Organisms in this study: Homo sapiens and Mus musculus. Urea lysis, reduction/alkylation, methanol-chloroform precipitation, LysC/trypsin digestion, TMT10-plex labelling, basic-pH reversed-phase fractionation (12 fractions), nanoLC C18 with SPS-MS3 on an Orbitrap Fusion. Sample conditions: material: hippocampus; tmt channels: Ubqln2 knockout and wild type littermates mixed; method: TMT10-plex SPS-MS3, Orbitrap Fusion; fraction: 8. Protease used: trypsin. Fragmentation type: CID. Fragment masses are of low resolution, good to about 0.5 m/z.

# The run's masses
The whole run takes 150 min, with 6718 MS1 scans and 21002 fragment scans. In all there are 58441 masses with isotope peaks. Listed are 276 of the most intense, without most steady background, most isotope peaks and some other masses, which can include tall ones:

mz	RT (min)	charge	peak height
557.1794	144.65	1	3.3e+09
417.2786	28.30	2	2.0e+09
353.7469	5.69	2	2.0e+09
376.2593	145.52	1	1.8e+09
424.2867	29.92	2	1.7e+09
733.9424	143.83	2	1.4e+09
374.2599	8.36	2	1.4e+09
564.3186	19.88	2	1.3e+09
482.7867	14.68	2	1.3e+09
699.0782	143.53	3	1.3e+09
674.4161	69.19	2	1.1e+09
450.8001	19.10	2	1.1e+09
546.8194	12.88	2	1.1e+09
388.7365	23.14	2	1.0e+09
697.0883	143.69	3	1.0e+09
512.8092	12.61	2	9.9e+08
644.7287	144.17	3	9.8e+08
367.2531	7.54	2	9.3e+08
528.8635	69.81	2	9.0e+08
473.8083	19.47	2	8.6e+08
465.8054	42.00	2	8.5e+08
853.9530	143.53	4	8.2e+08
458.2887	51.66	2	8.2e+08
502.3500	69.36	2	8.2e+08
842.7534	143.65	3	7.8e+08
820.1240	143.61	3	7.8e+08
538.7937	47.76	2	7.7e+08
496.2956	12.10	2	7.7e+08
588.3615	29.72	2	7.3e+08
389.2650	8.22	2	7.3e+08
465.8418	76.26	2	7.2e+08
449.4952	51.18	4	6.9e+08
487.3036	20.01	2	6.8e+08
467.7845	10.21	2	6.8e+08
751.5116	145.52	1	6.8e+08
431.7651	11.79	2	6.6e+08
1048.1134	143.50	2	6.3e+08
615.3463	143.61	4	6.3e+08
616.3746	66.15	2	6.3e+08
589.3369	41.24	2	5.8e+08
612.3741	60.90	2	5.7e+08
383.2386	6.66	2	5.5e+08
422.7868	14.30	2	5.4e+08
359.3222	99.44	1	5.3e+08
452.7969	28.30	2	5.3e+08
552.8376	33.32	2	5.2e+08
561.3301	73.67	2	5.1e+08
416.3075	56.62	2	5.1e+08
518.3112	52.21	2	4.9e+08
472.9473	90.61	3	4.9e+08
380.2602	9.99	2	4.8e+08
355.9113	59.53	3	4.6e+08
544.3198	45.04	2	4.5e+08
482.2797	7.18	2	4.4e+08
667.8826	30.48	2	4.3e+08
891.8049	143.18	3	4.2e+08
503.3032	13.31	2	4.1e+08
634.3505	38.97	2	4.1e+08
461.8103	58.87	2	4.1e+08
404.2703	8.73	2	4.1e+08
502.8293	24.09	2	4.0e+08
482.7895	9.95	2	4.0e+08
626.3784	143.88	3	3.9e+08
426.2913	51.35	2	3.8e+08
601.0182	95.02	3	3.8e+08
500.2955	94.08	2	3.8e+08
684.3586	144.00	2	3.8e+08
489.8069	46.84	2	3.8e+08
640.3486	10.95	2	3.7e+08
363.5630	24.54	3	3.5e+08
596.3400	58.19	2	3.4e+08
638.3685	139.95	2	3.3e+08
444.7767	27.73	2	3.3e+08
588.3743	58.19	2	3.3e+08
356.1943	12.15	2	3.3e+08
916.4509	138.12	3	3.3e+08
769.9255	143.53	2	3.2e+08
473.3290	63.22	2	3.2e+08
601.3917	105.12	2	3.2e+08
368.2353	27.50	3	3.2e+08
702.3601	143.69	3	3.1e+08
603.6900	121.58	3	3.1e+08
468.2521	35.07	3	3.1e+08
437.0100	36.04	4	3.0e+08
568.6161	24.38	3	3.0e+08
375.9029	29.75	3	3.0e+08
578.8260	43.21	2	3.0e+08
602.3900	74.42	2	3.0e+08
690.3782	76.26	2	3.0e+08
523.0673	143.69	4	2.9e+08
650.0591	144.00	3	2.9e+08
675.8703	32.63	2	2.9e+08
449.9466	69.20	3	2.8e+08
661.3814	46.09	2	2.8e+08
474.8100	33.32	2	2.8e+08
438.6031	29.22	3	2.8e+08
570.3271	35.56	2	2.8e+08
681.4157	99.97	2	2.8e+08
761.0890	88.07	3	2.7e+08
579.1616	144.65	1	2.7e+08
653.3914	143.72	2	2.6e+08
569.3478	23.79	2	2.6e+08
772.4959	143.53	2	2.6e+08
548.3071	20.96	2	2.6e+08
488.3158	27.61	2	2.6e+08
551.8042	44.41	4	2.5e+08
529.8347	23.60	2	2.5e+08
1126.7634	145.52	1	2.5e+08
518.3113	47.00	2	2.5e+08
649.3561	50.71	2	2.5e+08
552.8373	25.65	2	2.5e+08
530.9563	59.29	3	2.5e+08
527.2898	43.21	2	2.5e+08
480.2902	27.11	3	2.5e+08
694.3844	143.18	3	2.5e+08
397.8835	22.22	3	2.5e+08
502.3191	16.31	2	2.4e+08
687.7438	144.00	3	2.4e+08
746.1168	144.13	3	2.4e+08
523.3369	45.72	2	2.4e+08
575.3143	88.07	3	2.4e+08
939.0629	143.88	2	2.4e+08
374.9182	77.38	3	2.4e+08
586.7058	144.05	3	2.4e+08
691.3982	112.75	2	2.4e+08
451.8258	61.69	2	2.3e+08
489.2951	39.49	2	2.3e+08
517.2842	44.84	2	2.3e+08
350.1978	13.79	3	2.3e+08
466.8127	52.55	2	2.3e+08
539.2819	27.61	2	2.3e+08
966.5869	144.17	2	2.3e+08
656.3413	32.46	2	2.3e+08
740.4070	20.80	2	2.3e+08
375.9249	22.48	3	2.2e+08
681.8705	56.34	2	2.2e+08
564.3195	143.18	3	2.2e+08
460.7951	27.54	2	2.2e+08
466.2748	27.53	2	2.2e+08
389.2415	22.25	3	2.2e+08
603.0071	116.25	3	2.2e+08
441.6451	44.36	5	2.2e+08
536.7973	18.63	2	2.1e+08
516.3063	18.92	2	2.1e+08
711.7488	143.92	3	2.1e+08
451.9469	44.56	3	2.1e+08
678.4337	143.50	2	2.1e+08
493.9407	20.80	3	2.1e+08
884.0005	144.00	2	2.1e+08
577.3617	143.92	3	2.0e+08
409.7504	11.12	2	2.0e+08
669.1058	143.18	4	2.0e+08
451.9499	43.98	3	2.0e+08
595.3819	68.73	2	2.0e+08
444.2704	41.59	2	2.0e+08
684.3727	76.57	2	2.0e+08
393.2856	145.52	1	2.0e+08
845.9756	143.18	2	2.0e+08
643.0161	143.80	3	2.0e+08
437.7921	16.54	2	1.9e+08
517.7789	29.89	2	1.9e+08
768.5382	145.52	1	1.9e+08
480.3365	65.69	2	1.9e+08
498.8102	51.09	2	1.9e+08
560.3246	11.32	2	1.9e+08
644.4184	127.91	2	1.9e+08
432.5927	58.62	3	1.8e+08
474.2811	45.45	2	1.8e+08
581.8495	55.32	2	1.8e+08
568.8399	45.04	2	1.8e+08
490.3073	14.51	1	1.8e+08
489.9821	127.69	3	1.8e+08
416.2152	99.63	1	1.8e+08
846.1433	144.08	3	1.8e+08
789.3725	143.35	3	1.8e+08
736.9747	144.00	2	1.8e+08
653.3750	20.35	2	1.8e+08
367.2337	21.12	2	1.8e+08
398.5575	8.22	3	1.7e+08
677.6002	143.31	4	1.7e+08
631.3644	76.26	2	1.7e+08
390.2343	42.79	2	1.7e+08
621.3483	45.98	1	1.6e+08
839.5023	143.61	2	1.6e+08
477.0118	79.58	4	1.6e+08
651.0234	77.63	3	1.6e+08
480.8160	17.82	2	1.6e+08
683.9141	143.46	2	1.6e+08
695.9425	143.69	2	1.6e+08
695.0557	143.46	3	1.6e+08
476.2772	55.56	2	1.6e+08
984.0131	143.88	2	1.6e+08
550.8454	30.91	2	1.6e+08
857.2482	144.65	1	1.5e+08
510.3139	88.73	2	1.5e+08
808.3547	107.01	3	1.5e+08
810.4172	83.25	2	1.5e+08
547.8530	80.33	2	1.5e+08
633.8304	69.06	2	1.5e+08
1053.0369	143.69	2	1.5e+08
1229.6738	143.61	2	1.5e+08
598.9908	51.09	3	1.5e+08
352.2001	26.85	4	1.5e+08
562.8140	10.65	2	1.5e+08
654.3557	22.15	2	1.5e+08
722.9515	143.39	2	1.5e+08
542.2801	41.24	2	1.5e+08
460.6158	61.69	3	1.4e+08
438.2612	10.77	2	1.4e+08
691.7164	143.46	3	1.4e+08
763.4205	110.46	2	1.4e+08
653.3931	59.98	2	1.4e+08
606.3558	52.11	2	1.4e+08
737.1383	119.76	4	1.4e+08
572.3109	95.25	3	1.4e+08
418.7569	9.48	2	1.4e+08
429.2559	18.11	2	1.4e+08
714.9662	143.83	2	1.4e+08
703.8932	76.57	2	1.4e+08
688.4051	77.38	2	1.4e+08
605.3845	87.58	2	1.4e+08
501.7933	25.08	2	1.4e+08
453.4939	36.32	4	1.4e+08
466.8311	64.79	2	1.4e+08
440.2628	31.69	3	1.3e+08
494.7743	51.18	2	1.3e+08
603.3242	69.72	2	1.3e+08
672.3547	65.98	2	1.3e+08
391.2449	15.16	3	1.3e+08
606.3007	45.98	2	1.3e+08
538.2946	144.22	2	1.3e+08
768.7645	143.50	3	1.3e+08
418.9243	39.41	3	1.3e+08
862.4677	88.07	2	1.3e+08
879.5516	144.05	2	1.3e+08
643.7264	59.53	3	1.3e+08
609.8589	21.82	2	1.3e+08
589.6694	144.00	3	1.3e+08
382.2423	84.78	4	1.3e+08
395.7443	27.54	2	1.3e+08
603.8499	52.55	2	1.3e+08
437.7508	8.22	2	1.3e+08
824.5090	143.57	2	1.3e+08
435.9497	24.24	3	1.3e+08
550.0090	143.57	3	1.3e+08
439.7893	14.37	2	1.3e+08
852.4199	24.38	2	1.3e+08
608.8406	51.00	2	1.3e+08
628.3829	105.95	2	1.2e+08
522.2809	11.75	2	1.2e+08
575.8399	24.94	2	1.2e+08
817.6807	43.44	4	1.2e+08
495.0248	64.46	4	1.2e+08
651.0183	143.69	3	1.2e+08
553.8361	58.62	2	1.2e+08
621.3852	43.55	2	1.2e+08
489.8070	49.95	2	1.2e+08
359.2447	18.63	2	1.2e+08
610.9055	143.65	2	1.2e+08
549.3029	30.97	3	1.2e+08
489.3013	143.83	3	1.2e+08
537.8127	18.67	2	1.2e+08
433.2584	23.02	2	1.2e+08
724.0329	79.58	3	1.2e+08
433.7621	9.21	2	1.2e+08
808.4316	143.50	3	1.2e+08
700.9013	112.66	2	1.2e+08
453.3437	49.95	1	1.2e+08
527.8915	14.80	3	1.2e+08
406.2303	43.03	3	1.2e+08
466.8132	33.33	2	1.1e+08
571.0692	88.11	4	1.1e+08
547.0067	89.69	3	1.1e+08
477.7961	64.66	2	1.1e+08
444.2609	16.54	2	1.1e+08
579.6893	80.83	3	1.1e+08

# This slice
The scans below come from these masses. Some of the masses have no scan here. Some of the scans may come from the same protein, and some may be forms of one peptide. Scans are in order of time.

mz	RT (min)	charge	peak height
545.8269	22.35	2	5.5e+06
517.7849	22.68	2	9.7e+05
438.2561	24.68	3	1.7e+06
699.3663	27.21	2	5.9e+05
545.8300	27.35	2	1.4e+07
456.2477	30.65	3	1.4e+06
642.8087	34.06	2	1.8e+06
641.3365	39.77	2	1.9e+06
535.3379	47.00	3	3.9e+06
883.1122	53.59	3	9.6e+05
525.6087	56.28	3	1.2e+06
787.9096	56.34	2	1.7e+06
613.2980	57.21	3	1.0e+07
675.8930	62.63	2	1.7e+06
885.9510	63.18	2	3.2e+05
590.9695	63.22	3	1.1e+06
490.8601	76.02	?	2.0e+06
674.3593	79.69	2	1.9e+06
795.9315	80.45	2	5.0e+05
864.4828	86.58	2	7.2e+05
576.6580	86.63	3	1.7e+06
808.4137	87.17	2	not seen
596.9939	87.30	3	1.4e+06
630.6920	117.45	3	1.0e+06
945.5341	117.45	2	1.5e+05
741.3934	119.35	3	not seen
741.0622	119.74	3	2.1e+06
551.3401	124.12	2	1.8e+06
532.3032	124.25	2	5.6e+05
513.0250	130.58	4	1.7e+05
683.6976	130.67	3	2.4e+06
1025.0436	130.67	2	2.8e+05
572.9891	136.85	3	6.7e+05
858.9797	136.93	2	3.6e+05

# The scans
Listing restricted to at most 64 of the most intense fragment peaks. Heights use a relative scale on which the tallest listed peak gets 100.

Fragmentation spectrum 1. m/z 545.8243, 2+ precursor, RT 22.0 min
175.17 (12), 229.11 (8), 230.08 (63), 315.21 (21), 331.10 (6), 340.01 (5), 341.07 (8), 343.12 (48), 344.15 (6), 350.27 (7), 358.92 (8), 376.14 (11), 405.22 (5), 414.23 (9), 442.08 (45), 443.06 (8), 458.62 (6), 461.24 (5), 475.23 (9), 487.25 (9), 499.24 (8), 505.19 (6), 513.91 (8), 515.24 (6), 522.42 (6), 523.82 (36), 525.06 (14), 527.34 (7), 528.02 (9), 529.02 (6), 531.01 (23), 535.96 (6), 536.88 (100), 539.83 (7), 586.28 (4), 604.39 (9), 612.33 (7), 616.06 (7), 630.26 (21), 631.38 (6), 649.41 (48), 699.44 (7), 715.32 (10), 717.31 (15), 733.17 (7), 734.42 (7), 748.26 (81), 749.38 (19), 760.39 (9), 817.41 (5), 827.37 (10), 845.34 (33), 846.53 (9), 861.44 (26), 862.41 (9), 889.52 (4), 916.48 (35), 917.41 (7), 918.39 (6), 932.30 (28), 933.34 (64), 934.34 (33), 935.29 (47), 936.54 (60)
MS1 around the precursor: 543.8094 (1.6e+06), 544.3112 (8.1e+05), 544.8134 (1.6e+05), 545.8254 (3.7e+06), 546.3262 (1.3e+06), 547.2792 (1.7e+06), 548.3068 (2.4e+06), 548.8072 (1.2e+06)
Annotation: {"536.88": "parent-H2O++", "748.26": "y7", "343.12": "b1", "442.08": "b2", "916.48": "b7", "845.34": "b6", "315.21": "a1", "630.26": "b4", "749.38": "y7 M+1", "717.31": "b5", "175.17": "y1", "827.37": "b6-H2O", "846.53": "b6 M+1", "414.23": "a2", "443.06": "b2 M+1", "699.44": "b5-H2O", "917.41": "b7 M+1", "612.33": "b4-H2O", "631.38": "b4 M+1", "515.24": "a3", "461.24": "y4", "817.41": "a6"}
Peptide: [TMT6plex]-LVTSSQAR 98%
Source protein: Nesprin-1 (Syne1, Q6ZWR6)

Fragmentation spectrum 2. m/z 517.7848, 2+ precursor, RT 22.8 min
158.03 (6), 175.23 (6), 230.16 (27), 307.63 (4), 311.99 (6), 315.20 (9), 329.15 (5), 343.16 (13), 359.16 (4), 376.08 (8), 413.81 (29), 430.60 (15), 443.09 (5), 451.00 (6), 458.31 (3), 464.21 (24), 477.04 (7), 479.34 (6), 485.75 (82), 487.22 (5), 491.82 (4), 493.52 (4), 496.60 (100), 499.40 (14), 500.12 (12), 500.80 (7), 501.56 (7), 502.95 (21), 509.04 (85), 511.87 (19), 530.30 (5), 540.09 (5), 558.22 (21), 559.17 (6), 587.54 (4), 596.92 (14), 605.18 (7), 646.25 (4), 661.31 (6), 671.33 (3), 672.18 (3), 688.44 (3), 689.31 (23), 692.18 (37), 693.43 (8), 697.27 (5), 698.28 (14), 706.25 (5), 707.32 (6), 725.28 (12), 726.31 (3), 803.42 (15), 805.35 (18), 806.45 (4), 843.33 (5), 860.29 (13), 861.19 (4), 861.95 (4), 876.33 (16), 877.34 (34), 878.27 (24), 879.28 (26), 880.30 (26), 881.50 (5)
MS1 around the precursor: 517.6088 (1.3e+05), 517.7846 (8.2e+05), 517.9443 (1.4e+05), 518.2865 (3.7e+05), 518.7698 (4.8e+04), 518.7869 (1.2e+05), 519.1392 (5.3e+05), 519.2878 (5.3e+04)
Annotation: {"509.04": "parent-H2O++", "692.18": "y6", "689.31": "b4", "558.22": "b3", "803.42": "b5", "343.16": "b1", "860.29": "b6", "315.20": "a1", "605.18": "y5", "477.04": "y4", "158.03": "y1-NH3", "661.31": "a4", "559.17": "b3 M+1", "175.23": "y1", "530.30": "a3", "843.33": "b6-NH3", "329.15": "y3-NH3", "861.19": "b6 M+1", "671.33": "b4-H2O"}
Peptide: [TMT6plex]-LSQMNGR 99%
Source protein: Nesprin-1 (Syne1, Q6ZWR6)

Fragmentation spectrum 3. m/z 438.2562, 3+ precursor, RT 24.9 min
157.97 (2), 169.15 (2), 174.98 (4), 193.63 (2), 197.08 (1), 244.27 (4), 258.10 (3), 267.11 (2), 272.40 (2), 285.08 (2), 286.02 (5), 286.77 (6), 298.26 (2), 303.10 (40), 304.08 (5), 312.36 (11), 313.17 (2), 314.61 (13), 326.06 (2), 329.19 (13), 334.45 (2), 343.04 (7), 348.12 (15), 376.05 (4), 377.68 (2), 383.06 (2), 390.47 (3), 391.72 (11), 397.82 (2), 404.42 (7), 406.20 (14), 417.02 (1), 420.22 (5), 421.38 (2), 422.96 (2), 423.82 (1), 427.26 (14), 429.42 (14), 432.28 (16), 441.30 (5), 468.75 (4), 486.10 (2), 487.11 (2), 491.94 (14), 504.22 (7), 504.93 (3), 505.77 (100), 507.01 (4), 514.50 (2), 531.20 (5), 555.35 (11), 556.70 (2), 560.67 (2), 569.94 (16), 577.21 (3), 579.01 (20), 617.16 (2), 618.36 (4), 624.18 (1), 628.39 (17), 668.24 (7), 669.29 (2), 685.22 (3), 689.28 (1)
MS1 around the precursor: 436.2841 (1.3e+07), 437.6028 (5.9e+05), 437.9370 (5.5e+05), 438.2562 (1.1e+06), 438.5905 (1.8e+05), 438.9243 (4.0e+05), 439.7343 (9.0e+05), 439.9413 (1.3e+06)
Annotation: {"505.77": "b7++", "303.10": "y2", "628.39": "y5", "569.94": "b8++", "314.61": "y5++", "391.72": "b5++", "555.35": "b3-NH3", "441.30": "b6++", "531.20": "y4", "174.98": "y1"}
Peptide: [TMT6plex]-REGLPVEQR 99%
Source protein: Alpha-ketoglutarate-dependent dioxygenase FTO (Fto, Q8BGW1)

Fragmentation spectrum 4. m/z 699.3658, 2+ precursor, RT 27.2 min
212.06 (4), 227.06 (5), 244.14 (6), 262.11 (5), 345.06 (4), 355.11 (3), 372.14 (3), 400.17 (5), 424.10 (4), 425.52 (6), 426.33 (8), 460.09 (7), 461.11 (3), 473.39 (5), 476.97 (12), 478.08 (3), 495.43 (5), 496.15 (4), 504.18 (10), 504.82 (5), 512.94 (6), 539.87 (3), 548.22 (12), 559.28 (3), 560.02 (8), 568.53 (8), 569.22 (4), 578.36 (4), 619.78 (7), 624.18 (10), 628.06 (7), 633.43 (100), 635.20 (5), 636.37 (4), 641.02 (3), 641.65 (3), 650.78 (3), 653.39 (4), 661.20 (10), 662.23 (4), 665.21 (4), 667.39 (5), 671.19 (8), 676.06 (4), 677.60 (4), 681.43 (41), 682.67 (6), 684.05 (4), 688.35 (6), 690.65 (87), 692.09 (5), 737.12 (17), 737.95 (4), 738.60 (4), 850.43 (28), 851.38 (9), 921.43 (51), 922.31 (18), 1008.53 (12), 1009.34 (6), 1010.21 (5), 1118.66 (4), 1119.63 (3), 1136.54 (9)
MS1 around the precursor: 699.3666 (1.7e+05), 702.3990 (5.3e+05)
Annotation: {"633.43": "b9++", "690.65": "parent-H2O++", "921.43": "b6", "850.43": "b5", "922.31": "b6 M+1", "737.12": "b4", "476.97": "y4", "548.22": "y5", "1008.53": "b7", "661.20": "y6", "624.18": "b3", "1136.54": "b8", "851.38": "b5 M+1", "460.09": "y4-NH3", "1009.34": "b7 M+1", "262.11": "y2", "737.95": "b4 M+1", "662.23": "y6 M+1", "1118.66": "b8-H2O", "372.14": "y3-H2O"}
Peptide: [TMT6plex]-HQELLASQEN 99%
Source protein: Nesprin-1 (Syne1, Q6ZWR6)

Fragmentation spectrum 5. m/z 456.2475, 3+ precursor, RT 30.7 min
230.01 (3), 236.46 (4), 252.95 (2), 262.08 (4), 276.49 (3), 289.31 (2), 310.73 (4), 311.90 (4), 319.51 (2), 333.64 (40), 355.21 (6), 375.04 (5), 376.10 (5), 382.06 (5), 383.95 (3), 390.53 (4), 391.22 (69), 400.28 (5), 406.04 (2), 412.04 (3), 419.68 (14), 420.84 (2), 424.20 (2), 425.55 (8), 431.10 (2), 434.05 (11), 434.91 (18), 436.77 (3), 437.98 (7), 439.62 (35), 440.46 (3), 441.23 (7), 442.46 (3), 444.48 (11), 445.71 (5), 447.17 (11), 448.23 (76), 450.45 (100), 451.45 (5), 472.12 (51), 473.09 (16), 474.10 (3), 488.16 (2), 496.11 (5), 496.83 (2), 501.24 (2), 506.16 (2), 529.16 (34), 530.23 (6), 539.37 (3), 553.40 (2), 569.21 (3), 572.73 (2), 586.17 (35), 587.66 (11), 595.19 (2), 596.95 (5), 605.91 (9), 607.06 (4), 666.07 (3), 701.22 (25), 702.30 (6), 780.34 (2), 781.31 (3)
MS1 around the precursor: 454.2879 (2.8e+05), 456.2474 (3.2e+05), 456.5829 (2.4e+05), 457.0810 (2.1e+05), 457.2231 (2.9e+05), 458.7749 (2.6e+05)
Annotation: {"450.45": "parent-H2O+++", "448.23": "b6++", "391.22": "b5++", "472.12": "y4", "333.64": "b4++", "586.17": "y5", "529.16": "b3", "701.22": "y6", "473.09": "y4 M+1", "419.68": "y7++", "587.66": "b9-H2O++", "530.23": "b3 M+1", "702.30": "y6 M+1", "375.04": "y3", "262.08": "y2", "781.31": "b5", "501.24": "a3"}
Peptide: [TMT6plex]-GIEHDNPISR 99%
Source protein: Transformation/transcription domain-associated protein (Trrap, Q80YV3)

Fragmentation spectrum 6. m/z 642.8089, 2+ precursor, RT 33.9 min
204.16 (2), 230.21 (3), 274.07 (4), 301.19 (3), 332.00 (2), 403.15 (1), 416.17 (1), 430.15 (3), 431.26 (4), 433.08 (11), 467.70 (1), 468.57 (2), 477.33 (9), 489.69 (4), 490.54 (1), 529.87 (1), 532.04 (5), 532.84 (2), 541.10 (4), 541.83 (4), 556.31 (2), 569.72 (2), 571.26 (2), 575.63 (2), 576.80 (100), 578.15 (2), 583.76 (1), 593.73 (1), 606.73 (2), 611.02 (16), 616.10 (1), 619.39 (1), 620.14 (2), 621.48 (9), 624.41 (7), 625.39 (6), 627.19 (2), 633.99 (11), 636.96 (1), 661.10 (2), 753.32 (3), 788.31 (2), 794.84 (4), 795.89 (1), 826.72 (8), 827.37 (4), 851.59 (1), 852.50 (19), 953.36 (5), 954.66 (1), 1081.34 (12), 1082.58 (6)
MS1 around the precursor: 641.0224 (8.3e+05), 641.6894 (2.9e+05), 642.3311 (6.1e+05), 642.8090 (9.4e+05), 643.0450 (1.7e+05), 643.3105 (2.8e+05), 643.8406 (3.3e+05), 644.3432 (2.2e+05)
Annotation: {"852.50": "b5", "1081.34": "b7", "633.99": "parent-H2O++", "433.08": "y4 or a2", "624.41": "b3", "532.04": "y5", "953.36": "b6", "753.32": "b4", "661.10": "y6"}
Peptide: [TMT6plex]-C[Carbamidomethyl]AYEVTQAN 99%
Source protein: Syntaxin-binding protein 1 (Stxbp1, O08599)

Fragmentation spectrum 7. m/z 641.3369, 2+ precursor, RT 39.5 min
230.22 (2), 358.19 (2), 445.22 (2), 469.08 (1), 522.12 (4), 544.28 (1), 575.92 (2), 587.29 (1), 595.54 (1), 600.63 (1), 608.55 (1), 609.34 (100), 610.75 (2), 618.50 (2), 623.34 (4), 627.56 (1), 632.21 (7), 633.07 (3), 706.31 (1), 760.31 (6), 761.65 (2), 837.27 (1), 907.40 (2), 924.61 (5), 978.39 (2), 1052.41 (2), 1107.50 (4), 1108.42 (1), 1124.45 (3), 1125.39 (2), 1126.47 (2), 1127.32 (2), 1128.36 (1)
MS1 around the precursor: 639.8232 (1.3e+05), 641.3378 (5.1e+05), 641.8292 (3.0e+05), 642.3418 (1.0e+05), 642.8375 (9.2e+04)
Annotation: {"632.21": "parent-H2O++", "760.31": "b5", "1107.50": "b8", "522.12": "y4", "358.19": "b1", "978.39": "b7", "445.22": "b2", "1108.42": "b8 M+1", "544.28": "b3"}
Peptide: [TMT6plex]-QSVSEFAER 99%
Source protein: Nesprin-1 (Syne1, Q6ZWR6)

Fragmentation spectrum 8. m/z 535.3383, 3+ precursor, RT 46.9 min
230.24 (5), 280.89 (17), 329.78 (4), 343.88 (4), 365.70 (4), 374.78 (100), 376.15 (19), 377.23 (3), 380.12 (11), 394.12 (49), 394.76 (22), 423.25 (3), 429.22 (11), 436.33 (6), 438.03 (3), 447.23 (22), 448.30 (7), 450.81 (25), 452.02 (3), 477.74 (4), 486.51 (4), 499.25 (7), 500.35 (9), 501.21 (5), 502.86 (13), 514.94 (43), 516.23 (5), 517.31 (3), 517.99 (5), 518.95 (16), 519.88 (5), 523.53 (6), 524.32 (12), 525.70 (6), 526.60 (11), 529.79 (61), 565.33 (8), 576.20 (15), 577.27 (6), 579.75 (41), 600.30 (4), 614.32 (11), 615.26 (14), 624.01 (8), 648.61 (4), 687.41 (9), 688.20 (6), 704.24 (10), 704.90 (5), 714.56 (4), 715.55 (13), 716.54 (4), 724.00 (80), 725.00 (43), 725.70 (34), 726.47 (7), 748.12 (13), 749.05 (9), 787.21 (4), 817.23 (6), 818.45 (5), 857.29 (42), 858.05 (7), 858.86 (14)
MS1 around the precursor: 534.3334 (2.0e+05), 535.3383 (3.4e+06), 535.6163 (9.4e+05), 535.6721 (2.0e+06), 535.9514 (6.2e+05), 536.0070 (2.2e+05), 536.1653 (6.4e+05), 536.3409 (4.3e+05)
Annotation: {"394.12": "b3++", "514.94": "b5++", "579.75": "b6++", "450.81": "b4++", "447.23": "y2", "376.15": "y1", "576.20": "y3", "615.26": "b7++", "429.22": "y2-H2O", "704.24": "y4", "500.35": "y7-H2O++", "448.30": "y2 M+1", "577.27": "y3 M+1", "377.23": "y1 M+1"}
Peptide: [TMT6plex]-K[TMT6plex]AEIQEAK[TMT6plex] 99%
Source protein: RAB guanine nucleotide exchange factor (GEF) 1 (Rabgef1, D3Z2L2)

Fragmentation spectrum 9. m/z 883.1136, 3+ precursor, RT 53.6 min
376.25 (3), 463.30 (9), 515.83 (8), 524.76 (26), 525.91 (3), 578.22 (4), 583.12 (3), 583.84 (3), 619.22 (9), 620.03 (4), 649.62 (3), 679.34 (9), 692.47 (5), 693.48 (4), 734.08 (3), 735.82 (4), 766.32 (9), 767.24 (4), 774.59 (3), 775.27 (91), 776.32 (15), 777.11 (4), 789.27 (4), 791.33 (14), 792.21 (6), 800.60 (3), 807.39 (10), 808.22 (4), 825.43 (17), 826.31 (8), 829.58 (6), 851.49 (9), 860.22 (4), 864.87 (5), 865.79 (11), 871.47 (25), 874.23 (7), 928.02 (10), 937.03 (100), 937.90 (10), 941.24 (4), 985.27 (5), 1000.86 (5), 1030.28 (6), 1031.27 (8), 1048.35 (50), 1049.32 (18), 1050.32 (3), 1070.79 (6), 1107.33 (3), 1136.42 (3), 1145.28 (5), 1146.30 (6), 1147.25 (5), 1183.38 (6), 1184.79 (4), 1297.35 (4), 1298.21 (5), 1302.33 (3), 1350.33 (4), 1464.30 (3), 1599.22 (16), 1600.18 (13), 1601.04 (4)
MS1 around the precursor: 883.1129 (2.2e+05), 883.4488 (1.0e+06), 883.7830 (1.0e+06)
Annotation: {"937.03": "y16++", "775.27": "b5", "1048.35": "y8", "524.76": "y8++", "1049.32": "y8 M+1", "776.32": "b5 M+1", "791.33": "b13-H2O++", "928.02": "y16-H2O++", "679.34": "y4", "766.32": "y5", "463.30": "y2", "619.22": "a4", "1000.86": "y17++", "578.22": "y3", "789.27": "y13++", "767.24": "y5 M+1", "1136.42": "b20++", "376.25": "y1"}
Peptide: [TMT6plex]-NDTSQPPTLNSSQPANSTDSK[TMT6plex] 99%
Source protein: SH3 and multiple ankyrin repeat domains protein 2 (Shank2, Q80Z38)

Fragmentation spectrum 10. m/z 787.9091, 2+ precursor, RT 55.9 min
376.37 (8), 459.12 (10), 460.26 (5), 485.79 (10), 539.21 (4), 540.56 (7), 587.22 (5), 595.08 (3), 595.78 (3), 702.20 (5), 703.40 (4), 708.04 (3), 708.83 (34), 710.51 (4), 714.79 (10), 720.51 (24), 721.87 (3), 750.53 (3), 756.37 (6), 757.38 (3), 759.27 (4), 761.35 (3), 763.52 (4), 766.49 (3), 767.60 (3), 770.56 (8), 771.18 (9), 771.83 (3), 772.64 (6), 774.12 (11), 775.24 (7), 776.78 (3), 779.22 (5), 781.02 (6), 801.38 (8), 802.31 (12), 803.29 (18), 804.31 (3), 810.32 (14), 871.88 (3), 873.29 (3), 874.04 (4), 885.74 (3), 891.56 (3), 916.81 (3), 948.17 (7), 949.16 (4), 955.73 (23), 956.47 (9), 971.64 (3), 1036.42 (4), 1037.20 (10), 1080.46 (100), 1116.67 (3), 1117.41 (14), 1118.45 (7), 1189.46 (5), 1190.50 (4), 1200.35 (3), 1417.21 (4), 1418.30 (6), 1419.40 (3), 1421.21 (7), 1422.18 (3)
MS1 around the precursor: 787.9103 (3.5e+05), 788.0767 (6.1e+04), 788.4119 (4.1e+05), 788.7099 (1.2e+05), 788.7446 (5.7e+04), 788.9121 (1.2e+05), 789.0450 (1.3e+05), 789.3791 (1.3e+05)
Annotation: {"774.12": "b6", "459.12": "b3", "801.38": "y4", "376.37": "y1", "775.24": "b6 M+1", "756.37": "b6-H2O", "702.20": "y3", "539.21": "y2", "1036.42": "b8", "873.29": "b7", "757.38": "b6-H2O M+1"}
Peptide: [TMT6plex]-GGDAEDVYYK[TMT6plex] 90%
Source protein: Adhesion G protein-coupled receptor L3 (Adgrl3, Q80TS3)

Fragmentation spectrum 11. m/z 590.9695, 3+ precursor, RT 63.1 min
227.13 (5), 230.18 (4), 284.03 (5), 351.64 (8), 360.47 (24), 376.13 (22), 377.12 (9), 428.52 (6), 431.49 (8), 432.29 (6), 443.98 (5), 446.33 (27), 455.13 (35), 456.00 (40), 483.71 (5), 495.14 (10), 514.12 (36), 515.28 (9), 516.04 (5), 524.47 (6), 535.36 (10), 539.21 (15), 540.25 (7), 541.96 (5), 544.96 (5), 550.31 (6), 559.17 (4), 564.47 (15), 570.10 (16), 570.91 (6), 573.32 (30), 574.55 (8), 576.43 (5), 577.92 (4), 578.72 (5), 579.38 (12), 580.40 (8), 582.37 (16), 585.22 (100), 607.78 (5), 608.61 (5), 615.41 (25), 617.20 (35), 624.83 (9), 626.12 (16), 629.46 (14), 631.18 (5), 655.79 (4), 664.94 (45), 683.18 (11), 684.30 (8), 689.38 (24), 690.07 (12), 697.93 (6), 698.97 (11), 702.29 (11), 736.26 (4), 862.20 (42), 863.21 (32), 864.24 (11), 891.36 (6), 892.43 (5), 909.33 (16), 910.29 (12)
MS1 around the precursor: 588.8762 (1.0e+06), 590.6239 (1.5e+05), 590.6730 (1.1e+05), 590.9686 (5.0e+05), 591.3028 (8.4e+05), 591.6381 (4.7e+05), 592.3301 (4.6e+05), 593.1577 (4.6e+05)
Annotation: {"585.22": "parent-H2O+++", "862.20": "b5", "455.13": "y6++", "617.20": "b9++", "573.32": "b8++", "689.38": "b10-H2O++", "376.13": "y1", "909.33": "y6", "539.21": "y2", "910.29": "y6 M+1", "702.29": "b4", "683.18": "y4", "535.36": "y7++", "891.36": "y6-H2O", "631.18": "b3"}
Peptide: [TMT6plex]-LC[Carbamidomethyl]QAC[Carbamidomethyl]PEGSYK[TMT6plex] 99%
Source protein: Ephrin type-B receptor 6 (Ephb6, O08644)

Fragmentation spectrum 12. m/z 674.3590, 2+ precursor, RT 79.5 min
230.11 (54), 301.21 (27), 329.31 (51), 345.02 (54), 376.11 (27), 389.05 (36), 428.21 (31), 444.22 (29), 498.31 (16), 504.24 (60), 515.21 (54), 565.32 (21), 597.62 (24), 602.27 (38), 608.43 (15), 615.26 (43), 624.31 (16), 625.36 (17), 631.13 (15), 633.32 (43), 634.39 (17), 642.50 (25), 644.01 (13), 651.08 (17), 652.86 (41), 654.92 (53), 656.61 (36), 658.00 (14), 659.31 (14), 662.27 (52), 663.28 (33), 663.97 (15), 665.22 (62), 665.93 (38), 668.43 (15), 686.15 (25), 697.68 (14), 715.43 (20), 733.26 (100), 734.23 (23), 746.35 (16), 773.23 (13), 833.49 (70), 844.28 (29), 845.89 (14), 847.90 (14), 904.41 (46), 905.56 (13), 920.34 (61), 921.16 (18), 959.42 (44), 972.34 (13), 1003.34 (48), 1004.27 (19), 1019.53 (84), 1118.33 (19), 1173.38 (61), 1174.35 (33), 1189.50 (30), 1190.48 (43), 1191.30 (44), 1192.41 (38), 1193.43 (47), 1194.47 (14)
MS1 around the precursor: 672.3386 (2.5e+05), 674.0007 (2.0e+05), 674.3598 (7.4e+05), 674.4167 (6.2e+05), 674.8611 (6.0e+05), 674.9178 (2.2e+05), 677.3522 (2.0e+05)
Annotation: {"733.26": "b5", "833.49": "y7", "665.22": "parent-H2O++", "1173.38": "b9", "345.02": "b1", "515.21": "b3", "662.27": "b4", "1003.34": "y9", "904.41": "y8", "959.42": "b7", "615.26": "y5", "389.05": "y3", "1174.35": "b9 M+1", "444.22": "b2", "686.15": "y6", "734.23": "b5 M+1", "715.43": "b5-H2O", "1004.27": "y9 M+1", "905.56": "y8 M+1"}
Peptide: [TMT6plex]-DVAFAPEVDR 99%
Source protein: Nesprin-1 (Syne1, Q6ZWR6)

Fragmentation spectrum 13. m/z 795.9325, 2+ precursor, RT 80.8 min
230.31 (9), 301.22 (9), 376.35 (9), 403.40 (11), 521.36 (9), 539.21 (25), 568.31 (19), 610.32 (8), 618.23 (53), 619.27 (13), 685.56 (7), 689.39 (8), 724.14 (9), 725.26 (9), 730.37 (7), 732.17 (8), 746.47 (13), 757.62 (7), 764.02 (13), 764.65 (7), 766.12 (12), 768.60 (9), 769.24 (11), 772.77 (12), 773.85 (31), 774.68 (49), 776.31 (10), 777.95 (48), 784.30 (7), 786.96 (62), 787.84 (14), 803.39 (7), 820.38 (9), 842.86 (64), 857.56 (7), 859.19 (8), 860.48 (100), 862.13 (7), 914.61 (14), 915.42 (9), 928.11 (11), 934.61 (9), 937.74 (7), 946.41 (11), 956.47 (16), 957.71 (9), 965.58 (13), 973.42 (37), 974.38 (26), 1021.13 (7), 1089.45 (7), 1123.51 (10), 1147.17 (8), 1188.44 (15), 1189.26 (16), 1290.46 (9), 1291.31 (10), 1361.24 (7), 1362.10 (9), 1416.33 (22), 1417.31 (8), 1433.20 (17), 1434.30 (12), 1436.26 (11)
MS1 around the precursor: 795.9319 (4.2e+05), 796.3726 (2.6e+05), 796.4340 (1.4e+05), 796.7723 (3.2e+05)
Annotation: {"786.96": "parent-H2O++", "618.23": "b4", "973.42": "y8", "974.38": "y8 M+1", "956.47": "y8-NH3", "1189.26": "y10", "1188.44": "b9", "746.47": "b5", "619.27": "b4 M+1", "946.41": "b7", "301.22": "b1", "1290.46": "y11", "732.17": "y6", "859.19": "b6"}
Peptide: [TMT6plex]-ATTDQLSLEVER 99%
Source protein: Nesprin-1 (Syne1, Q6ZWR6)

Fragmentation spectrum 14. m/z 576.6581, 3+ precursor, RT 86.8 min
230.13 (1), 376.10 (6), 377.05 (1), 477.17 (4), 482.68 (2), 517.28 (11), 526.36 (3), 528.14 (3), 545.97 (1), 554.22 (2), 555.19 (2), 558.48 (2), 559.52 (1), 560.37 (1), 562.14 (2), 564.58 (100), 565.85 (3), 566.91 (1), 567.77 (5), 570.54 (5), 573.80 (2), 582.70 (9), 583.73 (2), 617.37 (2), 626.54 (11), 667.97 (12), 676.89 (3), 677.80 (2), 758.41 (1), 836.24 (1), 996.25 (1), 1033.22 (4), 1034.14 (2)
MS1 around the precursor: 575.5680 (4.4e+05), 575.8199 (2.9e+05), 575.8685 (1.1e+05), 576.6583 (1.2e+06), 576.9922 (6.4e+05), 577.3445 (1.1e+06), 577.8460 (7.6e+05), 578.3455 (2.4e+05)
Annotation: {"564.58": "y3", "667.97": "b10-H2O++", "517.28": "b7-H2O++", "626.54": "b9++", "582.70": "b8++", "376.10": "y1", "477.17": "y2", "676.89": "b10++", "526.36": "b7++", "482.68": "b6++", "617.37": "b9-H2O++", "377.05": "y1 M+1"}
Peptide: [TMT6plex]-YQDSLQSISTK[TMT6plex] 99%
Source protein: Nesprin-1 (Syne1, Q6ZWR6)

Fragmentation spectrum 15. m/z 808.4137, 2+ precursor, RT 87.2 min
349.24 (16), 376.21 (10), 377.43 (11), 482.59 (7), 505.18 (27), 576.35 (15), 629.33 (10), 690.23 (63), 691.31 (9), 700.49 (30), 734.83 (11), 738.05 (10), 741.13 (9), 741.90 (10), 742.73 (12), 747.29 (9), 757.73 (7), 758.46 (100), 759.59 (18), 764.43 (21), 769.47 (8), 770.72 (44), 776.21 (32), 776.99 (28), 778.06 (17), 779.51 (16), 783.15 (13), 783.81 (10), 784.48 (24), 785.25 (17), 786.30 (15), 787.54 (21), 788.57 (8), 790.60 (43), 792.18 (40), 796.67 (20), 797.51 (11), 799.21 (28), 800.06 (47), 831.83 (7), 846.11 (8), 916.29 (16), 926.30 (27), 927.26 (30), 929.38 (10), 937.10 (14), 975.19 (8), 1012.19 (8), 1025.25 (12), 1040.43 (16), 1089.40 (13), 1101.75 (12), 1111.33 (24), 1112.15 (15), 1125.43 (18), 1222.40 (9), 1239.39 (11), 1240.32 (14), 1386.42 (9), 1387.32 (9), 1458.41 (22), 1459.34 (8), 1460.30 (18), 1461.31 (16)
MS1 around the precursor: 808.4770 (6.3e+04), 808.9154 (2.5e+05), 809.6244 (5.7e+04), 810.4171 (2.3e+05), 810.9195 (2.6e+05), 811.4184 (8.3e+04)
Annotation: {"690.23": "b4", "700.49": "y6", "799.21": "parent-H2O++", "505.18": "b2", "926.30": "y8", "1111.33": "y10", "787.54": "b5", "1040.43": "y9", "349.24": "a1", "916.29": "b6", "1112.15": "y10 M+1", "576.35": "b3", "1239.39": "y11", "629.33": "y5", "691.31": "b4 M+1", "1222.40": "y11-NH3", "788.57": "b5 M+1", "769.47": "b5-H2O"}
Peptide: [TMT6plex]-FQANPEANWGPR 99%
Source protein: tRNA (guanine(26)-N(2))-dimethyltransferase (Trmt1, Q3TX08)

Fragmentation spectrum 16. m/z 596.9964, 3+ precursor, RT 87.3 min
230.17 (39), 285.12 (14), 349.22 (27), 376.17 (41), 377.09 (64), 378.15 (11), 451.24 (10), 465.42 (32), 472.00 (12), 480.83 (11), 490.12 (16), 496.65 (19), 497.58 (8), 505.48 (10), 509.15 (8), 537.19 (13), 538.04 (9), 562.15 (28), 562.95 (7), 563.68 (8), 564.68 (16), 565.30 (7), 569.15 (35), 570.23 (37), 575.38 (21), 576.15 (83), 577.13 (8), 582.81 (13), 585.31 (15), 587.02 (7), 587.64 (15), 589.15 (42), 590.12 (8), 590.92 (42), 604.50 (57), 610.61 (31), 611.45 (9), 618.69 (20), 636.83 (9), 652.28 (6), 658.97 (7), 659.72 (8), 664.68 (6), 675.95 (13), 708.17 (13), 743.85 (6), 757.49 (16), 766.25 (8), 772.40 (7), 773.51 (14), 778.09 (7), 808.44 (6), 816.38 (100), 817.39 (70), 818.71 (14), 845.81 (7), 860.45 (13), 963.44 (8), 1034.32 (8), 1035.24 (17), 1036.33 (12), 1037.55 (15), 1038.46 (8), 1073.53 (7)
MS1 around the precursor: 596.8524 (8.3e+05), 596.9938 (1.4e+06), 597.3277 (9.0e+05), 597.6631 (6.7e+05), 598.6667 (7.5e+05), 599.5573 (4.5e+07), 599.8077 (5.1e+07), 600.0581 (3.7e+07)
Annotation: {"590.92": "parent-H2O+++", "569.15": "y5", "465.42": "b6++", "610.61": "b9++", "757.49": "b12++", "773.51": "y7", "708.17": "b11++", "860.45": "y8", "537.19": "b8++", "636.83": "y12++", "659.72": "b10++", "509.15": "b7++", "1073.53": "b8", "772.40": "a5"}
Peptide: [TMT6plex]-MRPSVESGFPPVTR 80%
Source protein: SH3 and multiple ankyrin repeat domains protein 2 (Shank2, Q80Z38), if the peptide is right

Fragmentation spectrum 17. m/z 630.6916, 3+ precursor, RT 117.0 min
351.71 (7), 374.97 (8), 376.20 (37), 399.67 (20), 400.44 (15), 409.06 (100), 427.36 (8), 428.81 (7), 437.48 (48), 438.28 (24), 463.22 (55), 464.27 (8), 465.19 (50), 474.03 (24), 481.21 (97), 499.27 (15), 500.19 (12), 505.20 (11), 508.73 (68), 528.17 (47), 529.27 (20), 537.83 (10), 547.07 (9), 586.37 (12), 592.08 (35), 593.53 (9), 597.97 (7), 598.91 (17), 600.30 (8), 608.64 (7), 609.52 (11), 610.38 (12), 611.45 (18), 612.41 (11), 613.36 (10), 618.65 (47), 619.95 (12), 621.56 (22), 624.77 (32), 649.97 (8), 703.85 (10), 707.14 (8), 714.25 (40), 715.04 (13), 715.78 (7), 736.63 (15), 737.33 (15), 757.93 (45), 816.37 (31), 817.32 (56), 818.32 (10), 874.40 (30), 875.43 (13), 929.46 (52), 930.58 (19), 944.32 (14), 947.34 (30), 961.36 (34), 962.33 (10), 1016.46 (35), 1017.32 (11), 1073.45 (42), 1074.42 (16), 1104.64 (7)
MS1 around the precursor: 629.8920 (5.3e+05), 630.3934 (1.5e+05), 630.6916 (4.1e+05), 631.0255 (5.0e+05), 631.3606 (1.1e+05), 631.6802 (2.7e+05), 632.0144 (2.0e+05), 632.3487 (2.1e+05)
Annotation: {"481.21": "y7++", "508.73": "b8++", "817.32": "y5", "463.22": "y2", "929.46": "b7", "465.19": "b7++", "528.17": "b9-H2O++", "757.93": "b13++", "1073.45": "b9", "714.25": "b12++", "376.20": "y1", "1016.46": "b8", "961.36": "y7", "624.77": "parent-H2O+++", "816.37": "b6", "874.40": "y6", "930.58": "b7 M+1", "499.27": "b3-H2O", "875.43": "y6 M+1", "1017.32": "b8 M+1", "818.32": "y5 M+1", "537.83": "y8++", "962.33": "y7 M+1", "464.27": "y2 M+1", "649.97": "b11++"}
Peptide: [TMT6plex]-SSLEGLISGPQESK[TMT6plex] 99%
Source protein: Nesprin-1 (Syne1, Q6ZWR6)

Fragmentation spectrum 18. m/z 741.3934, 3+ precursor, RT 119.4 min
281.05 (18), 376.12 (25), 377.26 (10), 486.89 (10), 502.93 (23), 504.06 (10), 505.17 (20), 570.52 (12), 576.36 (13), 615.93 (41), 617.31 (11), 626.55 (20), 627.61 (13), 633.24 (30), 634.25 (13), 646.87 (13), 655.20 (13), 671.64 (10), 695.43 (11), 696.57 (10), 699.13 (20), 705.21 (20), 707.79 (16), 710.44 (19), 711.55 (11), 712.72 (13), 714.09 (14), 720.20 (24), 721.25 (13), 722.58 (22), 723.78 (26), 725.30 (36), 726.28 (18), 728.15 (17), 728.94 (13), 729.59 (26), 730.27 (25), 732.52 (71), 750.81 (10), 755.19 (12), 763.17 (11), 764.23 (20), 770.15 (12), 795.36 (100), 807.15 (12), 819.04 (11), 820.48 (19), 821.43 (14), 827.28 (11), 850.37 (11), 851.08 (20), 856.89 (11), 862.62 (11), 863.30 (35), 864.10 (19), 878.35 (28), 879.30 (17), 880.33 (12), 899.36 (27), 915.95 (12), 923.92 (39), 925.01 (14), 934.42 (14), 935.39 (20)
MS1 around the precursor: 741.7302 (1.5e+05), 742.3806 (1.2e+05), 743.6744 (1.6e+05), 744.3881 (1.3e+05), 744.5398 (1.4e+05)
Annotation: {"795.36": "b12++", "615.93": "b9++", "923.92": "b14++", "633.24": "y3", "376.12": "y1", "764.23": "y4", "505.17": "y2", "879.30": "y5", "634.25": "y3 M+1", "880.33": "y5 M+1", "819.04": "y11++"}
Peptide: [TMT6plex]-AITALQDQC[Carbamidomethyl]LN[Deamidated]MQEK[TMT6plex] 45% or [TMT6plex]-AITALQDQ[Deamidated]C[Carbamidomethyl]LNMQEK[TMT6plex] 15%
Source protein: Nesprin-1 (Syne1, Q6ZWR6), if the peptide is right

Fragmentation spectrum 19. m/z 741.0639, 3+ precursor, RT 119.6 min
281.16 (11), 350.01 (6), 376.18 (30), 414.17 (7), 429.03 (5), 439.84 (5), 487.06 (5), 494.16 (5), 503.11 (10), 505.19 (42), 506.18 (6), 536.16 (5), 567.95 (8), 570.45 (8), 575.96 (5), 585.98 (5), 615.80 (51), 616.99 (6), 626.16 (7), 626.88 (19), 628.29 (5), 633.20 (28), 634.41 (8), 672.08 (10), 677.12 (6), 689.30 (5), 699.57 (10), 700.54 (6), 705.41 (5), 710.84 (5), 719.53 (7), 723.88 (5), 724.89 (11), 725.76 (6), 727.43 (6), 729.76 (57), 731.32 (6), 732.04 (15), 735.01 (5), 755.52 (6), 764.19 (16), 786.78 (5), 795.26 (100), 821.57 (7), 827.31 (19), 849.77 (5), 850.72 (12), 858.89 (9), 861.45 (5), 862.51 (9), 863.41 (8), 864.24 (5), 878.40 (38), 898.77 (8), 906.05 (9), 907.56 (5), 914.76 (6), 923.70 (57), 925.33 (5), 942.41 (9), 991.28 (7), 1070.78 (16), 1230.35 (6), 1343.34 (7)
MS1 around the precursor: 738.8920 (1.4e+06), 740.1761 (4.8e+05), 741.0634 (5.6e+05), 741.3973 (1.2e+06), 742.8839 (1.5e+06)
Annotation: {"795.26": "b12++", "729.76": "b11++", "923.70": "b14++", "615.80": "b9++", "505.19": "y2", "878.40": "y5", "376.18": "y1", "633.20": "y3", "827.31": "b6", "764.19": "y4", "672.08": "b10++", "699.57": "b5", "858.89": "b13++", "942.41": "b7", "991.28": "y6", "414.17": "b2", "1230.35": "b9", "506.18": "y2 M+1", "439.84": "y5++"}
Peptide: [TMT6plex]-AITALQDQC[Carbamidomethyl]LNMQEK[TMT6plex] 99%
Source protein: Nesprin-1 (Syne1, Q6ZWR6)

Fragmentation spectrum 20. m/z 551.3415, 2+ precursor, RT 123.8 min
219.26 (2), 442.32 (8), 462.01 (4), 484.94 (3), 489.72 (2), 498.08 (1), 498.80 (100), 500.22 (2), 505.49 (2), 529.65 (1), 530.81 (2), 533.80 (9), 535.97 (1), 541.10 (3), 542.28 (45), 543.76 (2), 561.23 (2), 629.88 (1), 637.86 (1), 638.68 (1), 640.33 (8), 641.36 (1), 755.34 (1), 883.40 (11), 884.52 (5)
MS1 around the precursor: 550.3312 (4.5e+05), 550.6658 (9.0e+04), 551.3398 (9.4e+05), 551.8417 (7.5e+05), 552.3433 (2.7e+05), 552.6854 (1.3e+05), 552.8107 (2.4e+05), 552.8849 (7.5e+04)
Annotation: {"542.28": "parent-H2O++", "883.40": "b6", "640.33": "b4", "442.32": "b2", "884.52": "b6 M+1", "462.01": "y4", "541.10": "b3", "641.36": "b4 M+1"}
Peptide: [TMT6plex]-VLVVDQLS 99%
Source protein: Syntaxin-binding protein 1 (Stxbp1, O08599)

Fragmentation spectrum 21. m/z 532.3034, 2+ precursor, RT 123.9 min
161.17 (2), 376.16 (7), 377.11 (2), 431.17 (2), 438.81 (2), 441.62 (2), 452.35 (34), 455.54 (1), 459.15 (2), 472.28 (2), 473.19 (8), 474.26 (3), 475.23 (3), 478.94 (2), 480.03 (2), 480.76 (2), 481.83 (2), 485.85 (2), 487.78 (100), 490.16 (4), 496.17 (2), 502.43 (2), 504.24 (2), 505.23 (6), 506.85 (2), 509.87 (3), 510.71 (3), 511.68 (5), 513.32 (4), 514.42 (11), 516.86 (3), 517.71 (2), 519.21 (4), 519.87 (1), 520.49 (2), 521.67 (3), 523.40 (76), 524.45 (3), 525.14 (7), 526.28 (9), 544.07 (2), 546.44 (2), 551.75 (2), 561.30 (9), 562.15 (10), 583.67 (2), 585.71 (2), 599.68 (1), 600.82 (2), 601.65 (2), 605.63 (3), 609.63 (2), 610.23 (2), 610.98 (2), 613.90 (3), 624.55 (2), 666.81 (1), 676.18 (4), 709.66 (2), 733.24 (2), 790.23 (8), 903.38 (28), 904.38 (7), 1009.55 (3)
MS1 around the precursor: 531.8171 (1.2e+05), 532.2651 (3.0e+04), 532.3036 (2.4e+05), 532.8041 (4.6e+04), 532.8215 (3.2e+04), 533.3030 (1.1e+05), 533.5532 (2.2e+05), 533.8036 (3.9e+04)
Annotation: -
Peptide: no confident match

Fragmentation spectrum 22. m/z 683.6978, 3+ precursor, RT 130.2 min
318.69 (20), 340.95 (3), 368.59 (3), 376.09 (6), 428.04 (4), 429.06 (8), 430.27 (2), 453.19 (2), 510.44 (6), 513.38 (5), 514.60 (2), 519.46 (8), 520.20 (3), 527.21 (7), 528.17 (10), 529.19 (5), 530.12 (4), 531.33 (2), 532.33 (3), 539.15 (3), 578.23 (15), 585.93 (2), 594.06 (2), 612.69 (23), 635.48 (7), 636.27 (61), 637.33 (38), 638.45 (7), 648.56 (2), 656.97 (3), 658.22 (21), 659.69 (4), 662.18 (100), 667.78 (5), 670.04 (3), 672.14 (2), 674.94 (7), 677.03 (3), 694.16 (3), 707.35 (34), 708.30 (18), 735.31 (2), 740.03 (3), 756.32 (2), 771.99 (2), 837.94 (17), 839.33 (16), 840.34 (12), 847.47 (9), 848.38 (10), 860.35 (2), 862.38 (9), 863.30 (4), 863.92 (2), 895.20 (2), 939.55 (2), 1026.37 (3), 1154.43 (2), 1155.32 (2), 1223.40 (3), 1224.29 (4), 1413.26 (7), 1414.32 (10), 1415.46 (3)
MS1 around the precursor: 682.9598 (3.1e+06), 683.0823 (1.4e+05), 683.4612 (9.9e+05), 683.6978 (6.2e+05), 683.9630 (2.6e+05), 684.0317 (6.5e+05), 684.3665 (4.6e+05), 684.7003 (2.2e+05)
Annotation: {"636.27": "y3", "707.35": "b9++", "658.22": "y8++ or b8++", "318.69": "y3++", "578.23": "b7++", "862.38": "b5", "376.09": "y1", "863.30": "b5 M+1", "539.15": "y2", "1154.43": "b7", "735.31": "y4", "1155.32": "b7 M+1"}
Peptide: [TMT6plex]-YLEVQYEC[Carbamidomethyl]VPYK[TMT6plex] 99%
Source protein: Adhesion G protein-coupled receptor L3 (Adgrl3, Q80TS3)

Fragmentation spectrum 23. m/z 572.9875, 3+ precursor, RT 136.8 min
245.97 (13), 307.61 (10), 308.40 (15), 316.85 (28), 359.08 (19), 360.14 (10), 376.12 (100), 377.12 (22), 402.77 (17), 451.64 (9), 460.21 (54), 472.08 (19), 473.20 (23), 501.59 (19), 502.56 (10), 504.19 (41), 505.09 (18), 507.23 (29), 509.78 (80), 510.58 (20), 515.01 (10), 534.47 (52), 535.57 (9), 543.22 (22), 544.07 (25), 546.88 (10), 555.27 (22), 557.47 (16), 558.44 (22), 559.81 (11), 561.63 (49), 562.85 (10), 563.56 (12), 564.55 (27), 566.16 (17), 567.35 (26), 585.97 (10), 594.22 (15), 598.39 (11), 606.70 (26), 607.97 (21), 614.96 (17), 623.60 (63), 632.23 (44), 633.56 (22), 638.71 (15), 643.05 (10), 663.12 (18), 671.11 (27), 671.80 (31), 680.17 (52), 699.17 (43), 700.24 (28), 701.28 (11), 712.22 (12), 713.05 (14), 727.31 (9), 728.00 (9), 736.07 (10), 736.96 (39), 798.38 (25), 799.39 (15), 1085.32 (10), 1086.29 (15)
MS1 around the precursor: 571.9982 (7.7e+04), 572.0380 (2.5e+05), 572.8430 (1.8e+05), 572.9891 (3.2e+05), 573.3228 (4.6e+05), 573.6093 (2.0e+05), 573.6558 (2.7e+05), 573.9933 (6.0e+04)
Annotation: {"376.12": "y1", "509.78": "y7++", "623.60": "y9++", "460.21": "y6++", "680.17": "y10++", "632.23": "y3", "699.17": "b6", "504.19": "y2", "671.80": "b12++", "798.38": "b7", "543.22": "b10++", "377.12": "y1 M+1", "359.08": "b3", "472.08": "b4", "505.09": "y2 M+1", "402.77": "y5++", "566.16": "y8++", "799.39": "b7 M+1", "245.97": "b2"}
Peptide: NMLINIVDTAQQK[TMT6plex] 99%
Source protein: SH3 and multiple ankyrin repeat domains protein 2 (Shank2, Q80Z38)

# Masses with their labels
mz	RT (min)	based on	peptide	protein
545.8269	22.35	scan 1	[TMT6plex]-LVTSSQAR	Syne1
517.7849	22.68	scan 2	[TMT6plex]-LSQMNGR	Syne1
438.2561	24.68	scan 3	[TMT6plex]-REGLPVEQR	Fto
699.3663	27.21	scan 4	[TMT6plex]-HQELLASQEN	Syne1
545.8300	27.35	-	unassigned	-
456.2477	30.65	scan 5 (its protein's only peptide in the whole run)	[TMT6plex]-GIEHDNPISR	Trrap (rests on one peptide)
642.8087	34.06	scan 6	[TMT6plex]-C[Carbamidomethyl]AYEVTQAN	Stxbp1
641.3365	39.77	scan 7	[TMT6plex]-QSVSEFAER	Syne1
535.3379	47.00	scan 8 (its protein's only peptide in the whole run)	[TMT6plex]-K[TMT6plex]AEIQEAK[TMT6plex]	Rabgef1 (rests on one peptide)
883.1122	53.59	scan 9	[TMT6plex]-NDTSQPPTLNSSQPANSTDSK[TMT6plex]	Shank2
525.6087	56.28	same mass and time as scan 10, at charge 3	[TMT6plex]-GGDAEDVYYK[TMT6plex]	Adgrl3
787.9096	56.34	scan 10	[TMT6plex]-GGDAEDVYYK[TMT6plex]	Adgrl3
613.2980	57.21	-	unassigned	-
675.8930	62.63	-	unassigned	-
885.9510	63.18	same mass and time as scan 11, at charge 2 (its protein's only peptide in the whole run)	[TMT6plex]-LC[Carbamidomethyl]QAC[Carbamidomethyl]PEGSYK[TMT6plex]	Ephb6 (rests on one peptide)
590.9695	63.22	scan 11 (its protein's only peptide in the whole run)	[TMT6plex]-LC[Carbamidomethyl]QAC[Carbamidomethyl]PEGSYK[TMT6plex]	Ephb6 (rests on one peptide)
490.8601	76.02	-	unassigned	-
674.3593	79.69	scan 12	[TMT6plex]-DVAFAPEVDR	Syne1
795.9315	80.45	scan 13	[TMT6plex]-ATTDQLSLEVER	Syne1
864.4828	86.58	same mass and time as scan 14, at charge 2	[TMT6plex]-YQDSLQSISTK[TMT6plex]	Syne1
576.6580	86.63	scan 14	[TMT6plex]-YQDSLQSISTK[TMT6plex]	Syne1
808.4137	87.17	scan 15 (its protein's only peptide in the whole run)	[TMT6plex]-FQANPEANWGPR	Trmt1 (rests on one peptide)
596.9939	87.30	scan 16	[TMT6plex]-MRPSVESGFPPVTR (uncertain)	Shank2, if the peptide is right
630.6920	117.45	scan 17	[TMT6plex]-SSLEGLISGPQESK[TMT6plex]	Syne1
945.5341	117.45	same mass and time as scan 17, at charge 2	[TMT6plex]-SSLEGLISGPQESK[TMT6plex]	Syne1
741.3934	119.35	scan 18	[TMT6plex]-AITALQDQC[Carbamidomethyl]LN[Deamidated]MQEK[TMT6plex] (only a guess)	Syne1, if the peptide is right
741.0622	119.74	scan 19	[TMT6plex]-AITALQDQC[Carbamidomethyl]LNMQEK[TMT6plex]	Syne1
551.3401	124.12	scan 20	[TMT6plex]-VLVVDQLS	Stxbp1
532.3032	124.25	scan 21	unassigned	-
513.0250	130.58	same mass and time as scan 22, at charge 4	[TMT6plex]-YLEVQYEC[Carbamidomethyl]VPYK[TMT6plex]	Adgrl3
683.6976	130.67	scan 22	[TMT6plex]-YLEVQYEC[Carbamidomethyl]VPYK[TMT6plex]	Adgrl3
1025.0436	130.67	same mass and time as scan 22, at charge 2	[TMT6plex]-YLEVQYEC[Carbamidomethyl]VPYK[TMT6plex]	Adgrl3
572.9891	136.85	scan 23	NMLINIVDTAQQK[TMT6plex]	Shank2
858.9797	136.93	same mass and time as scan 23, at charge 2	NMLINIVDTAQQK[TMT6plex]	Shank2

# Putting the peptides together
- Scans 1, 2, 4, 7, 12, 13, 14, 17 and 19: 9 peptides of Nesprin-1 (Syne1, Q6ZWR6). These scans cover residues 855-864, 882-889, 1243-1256, 1564-1572, 1948-1959, 2047-2056, 5294-5308, 5977-5987 and 8526-8532 of its 8799 residues. Scan 18 may belong here too.
- Scans 6 and 20: 2 peptides of Syntaxin-binding protein 1 (Stxbp1, O08599). These scans cover residues 30-37 and 552-560 of its 594 residues.
- Scans 9 and 23: 2 peptides of SH3 and multiple ankyrin repeat domains protein 2 (Shank2, Q80Z38). These scans cover residues 922-934 and 1068-1088 of its 1476 residues. Scan 16 may belong here too.
- Scans 10 and 22: 2 peptides of Adhesion G protein-coupled receptor L3 (Adgrl3, Q80TS3). These scans cover residues 184-195 and 1475-1484 of its 1537 residues.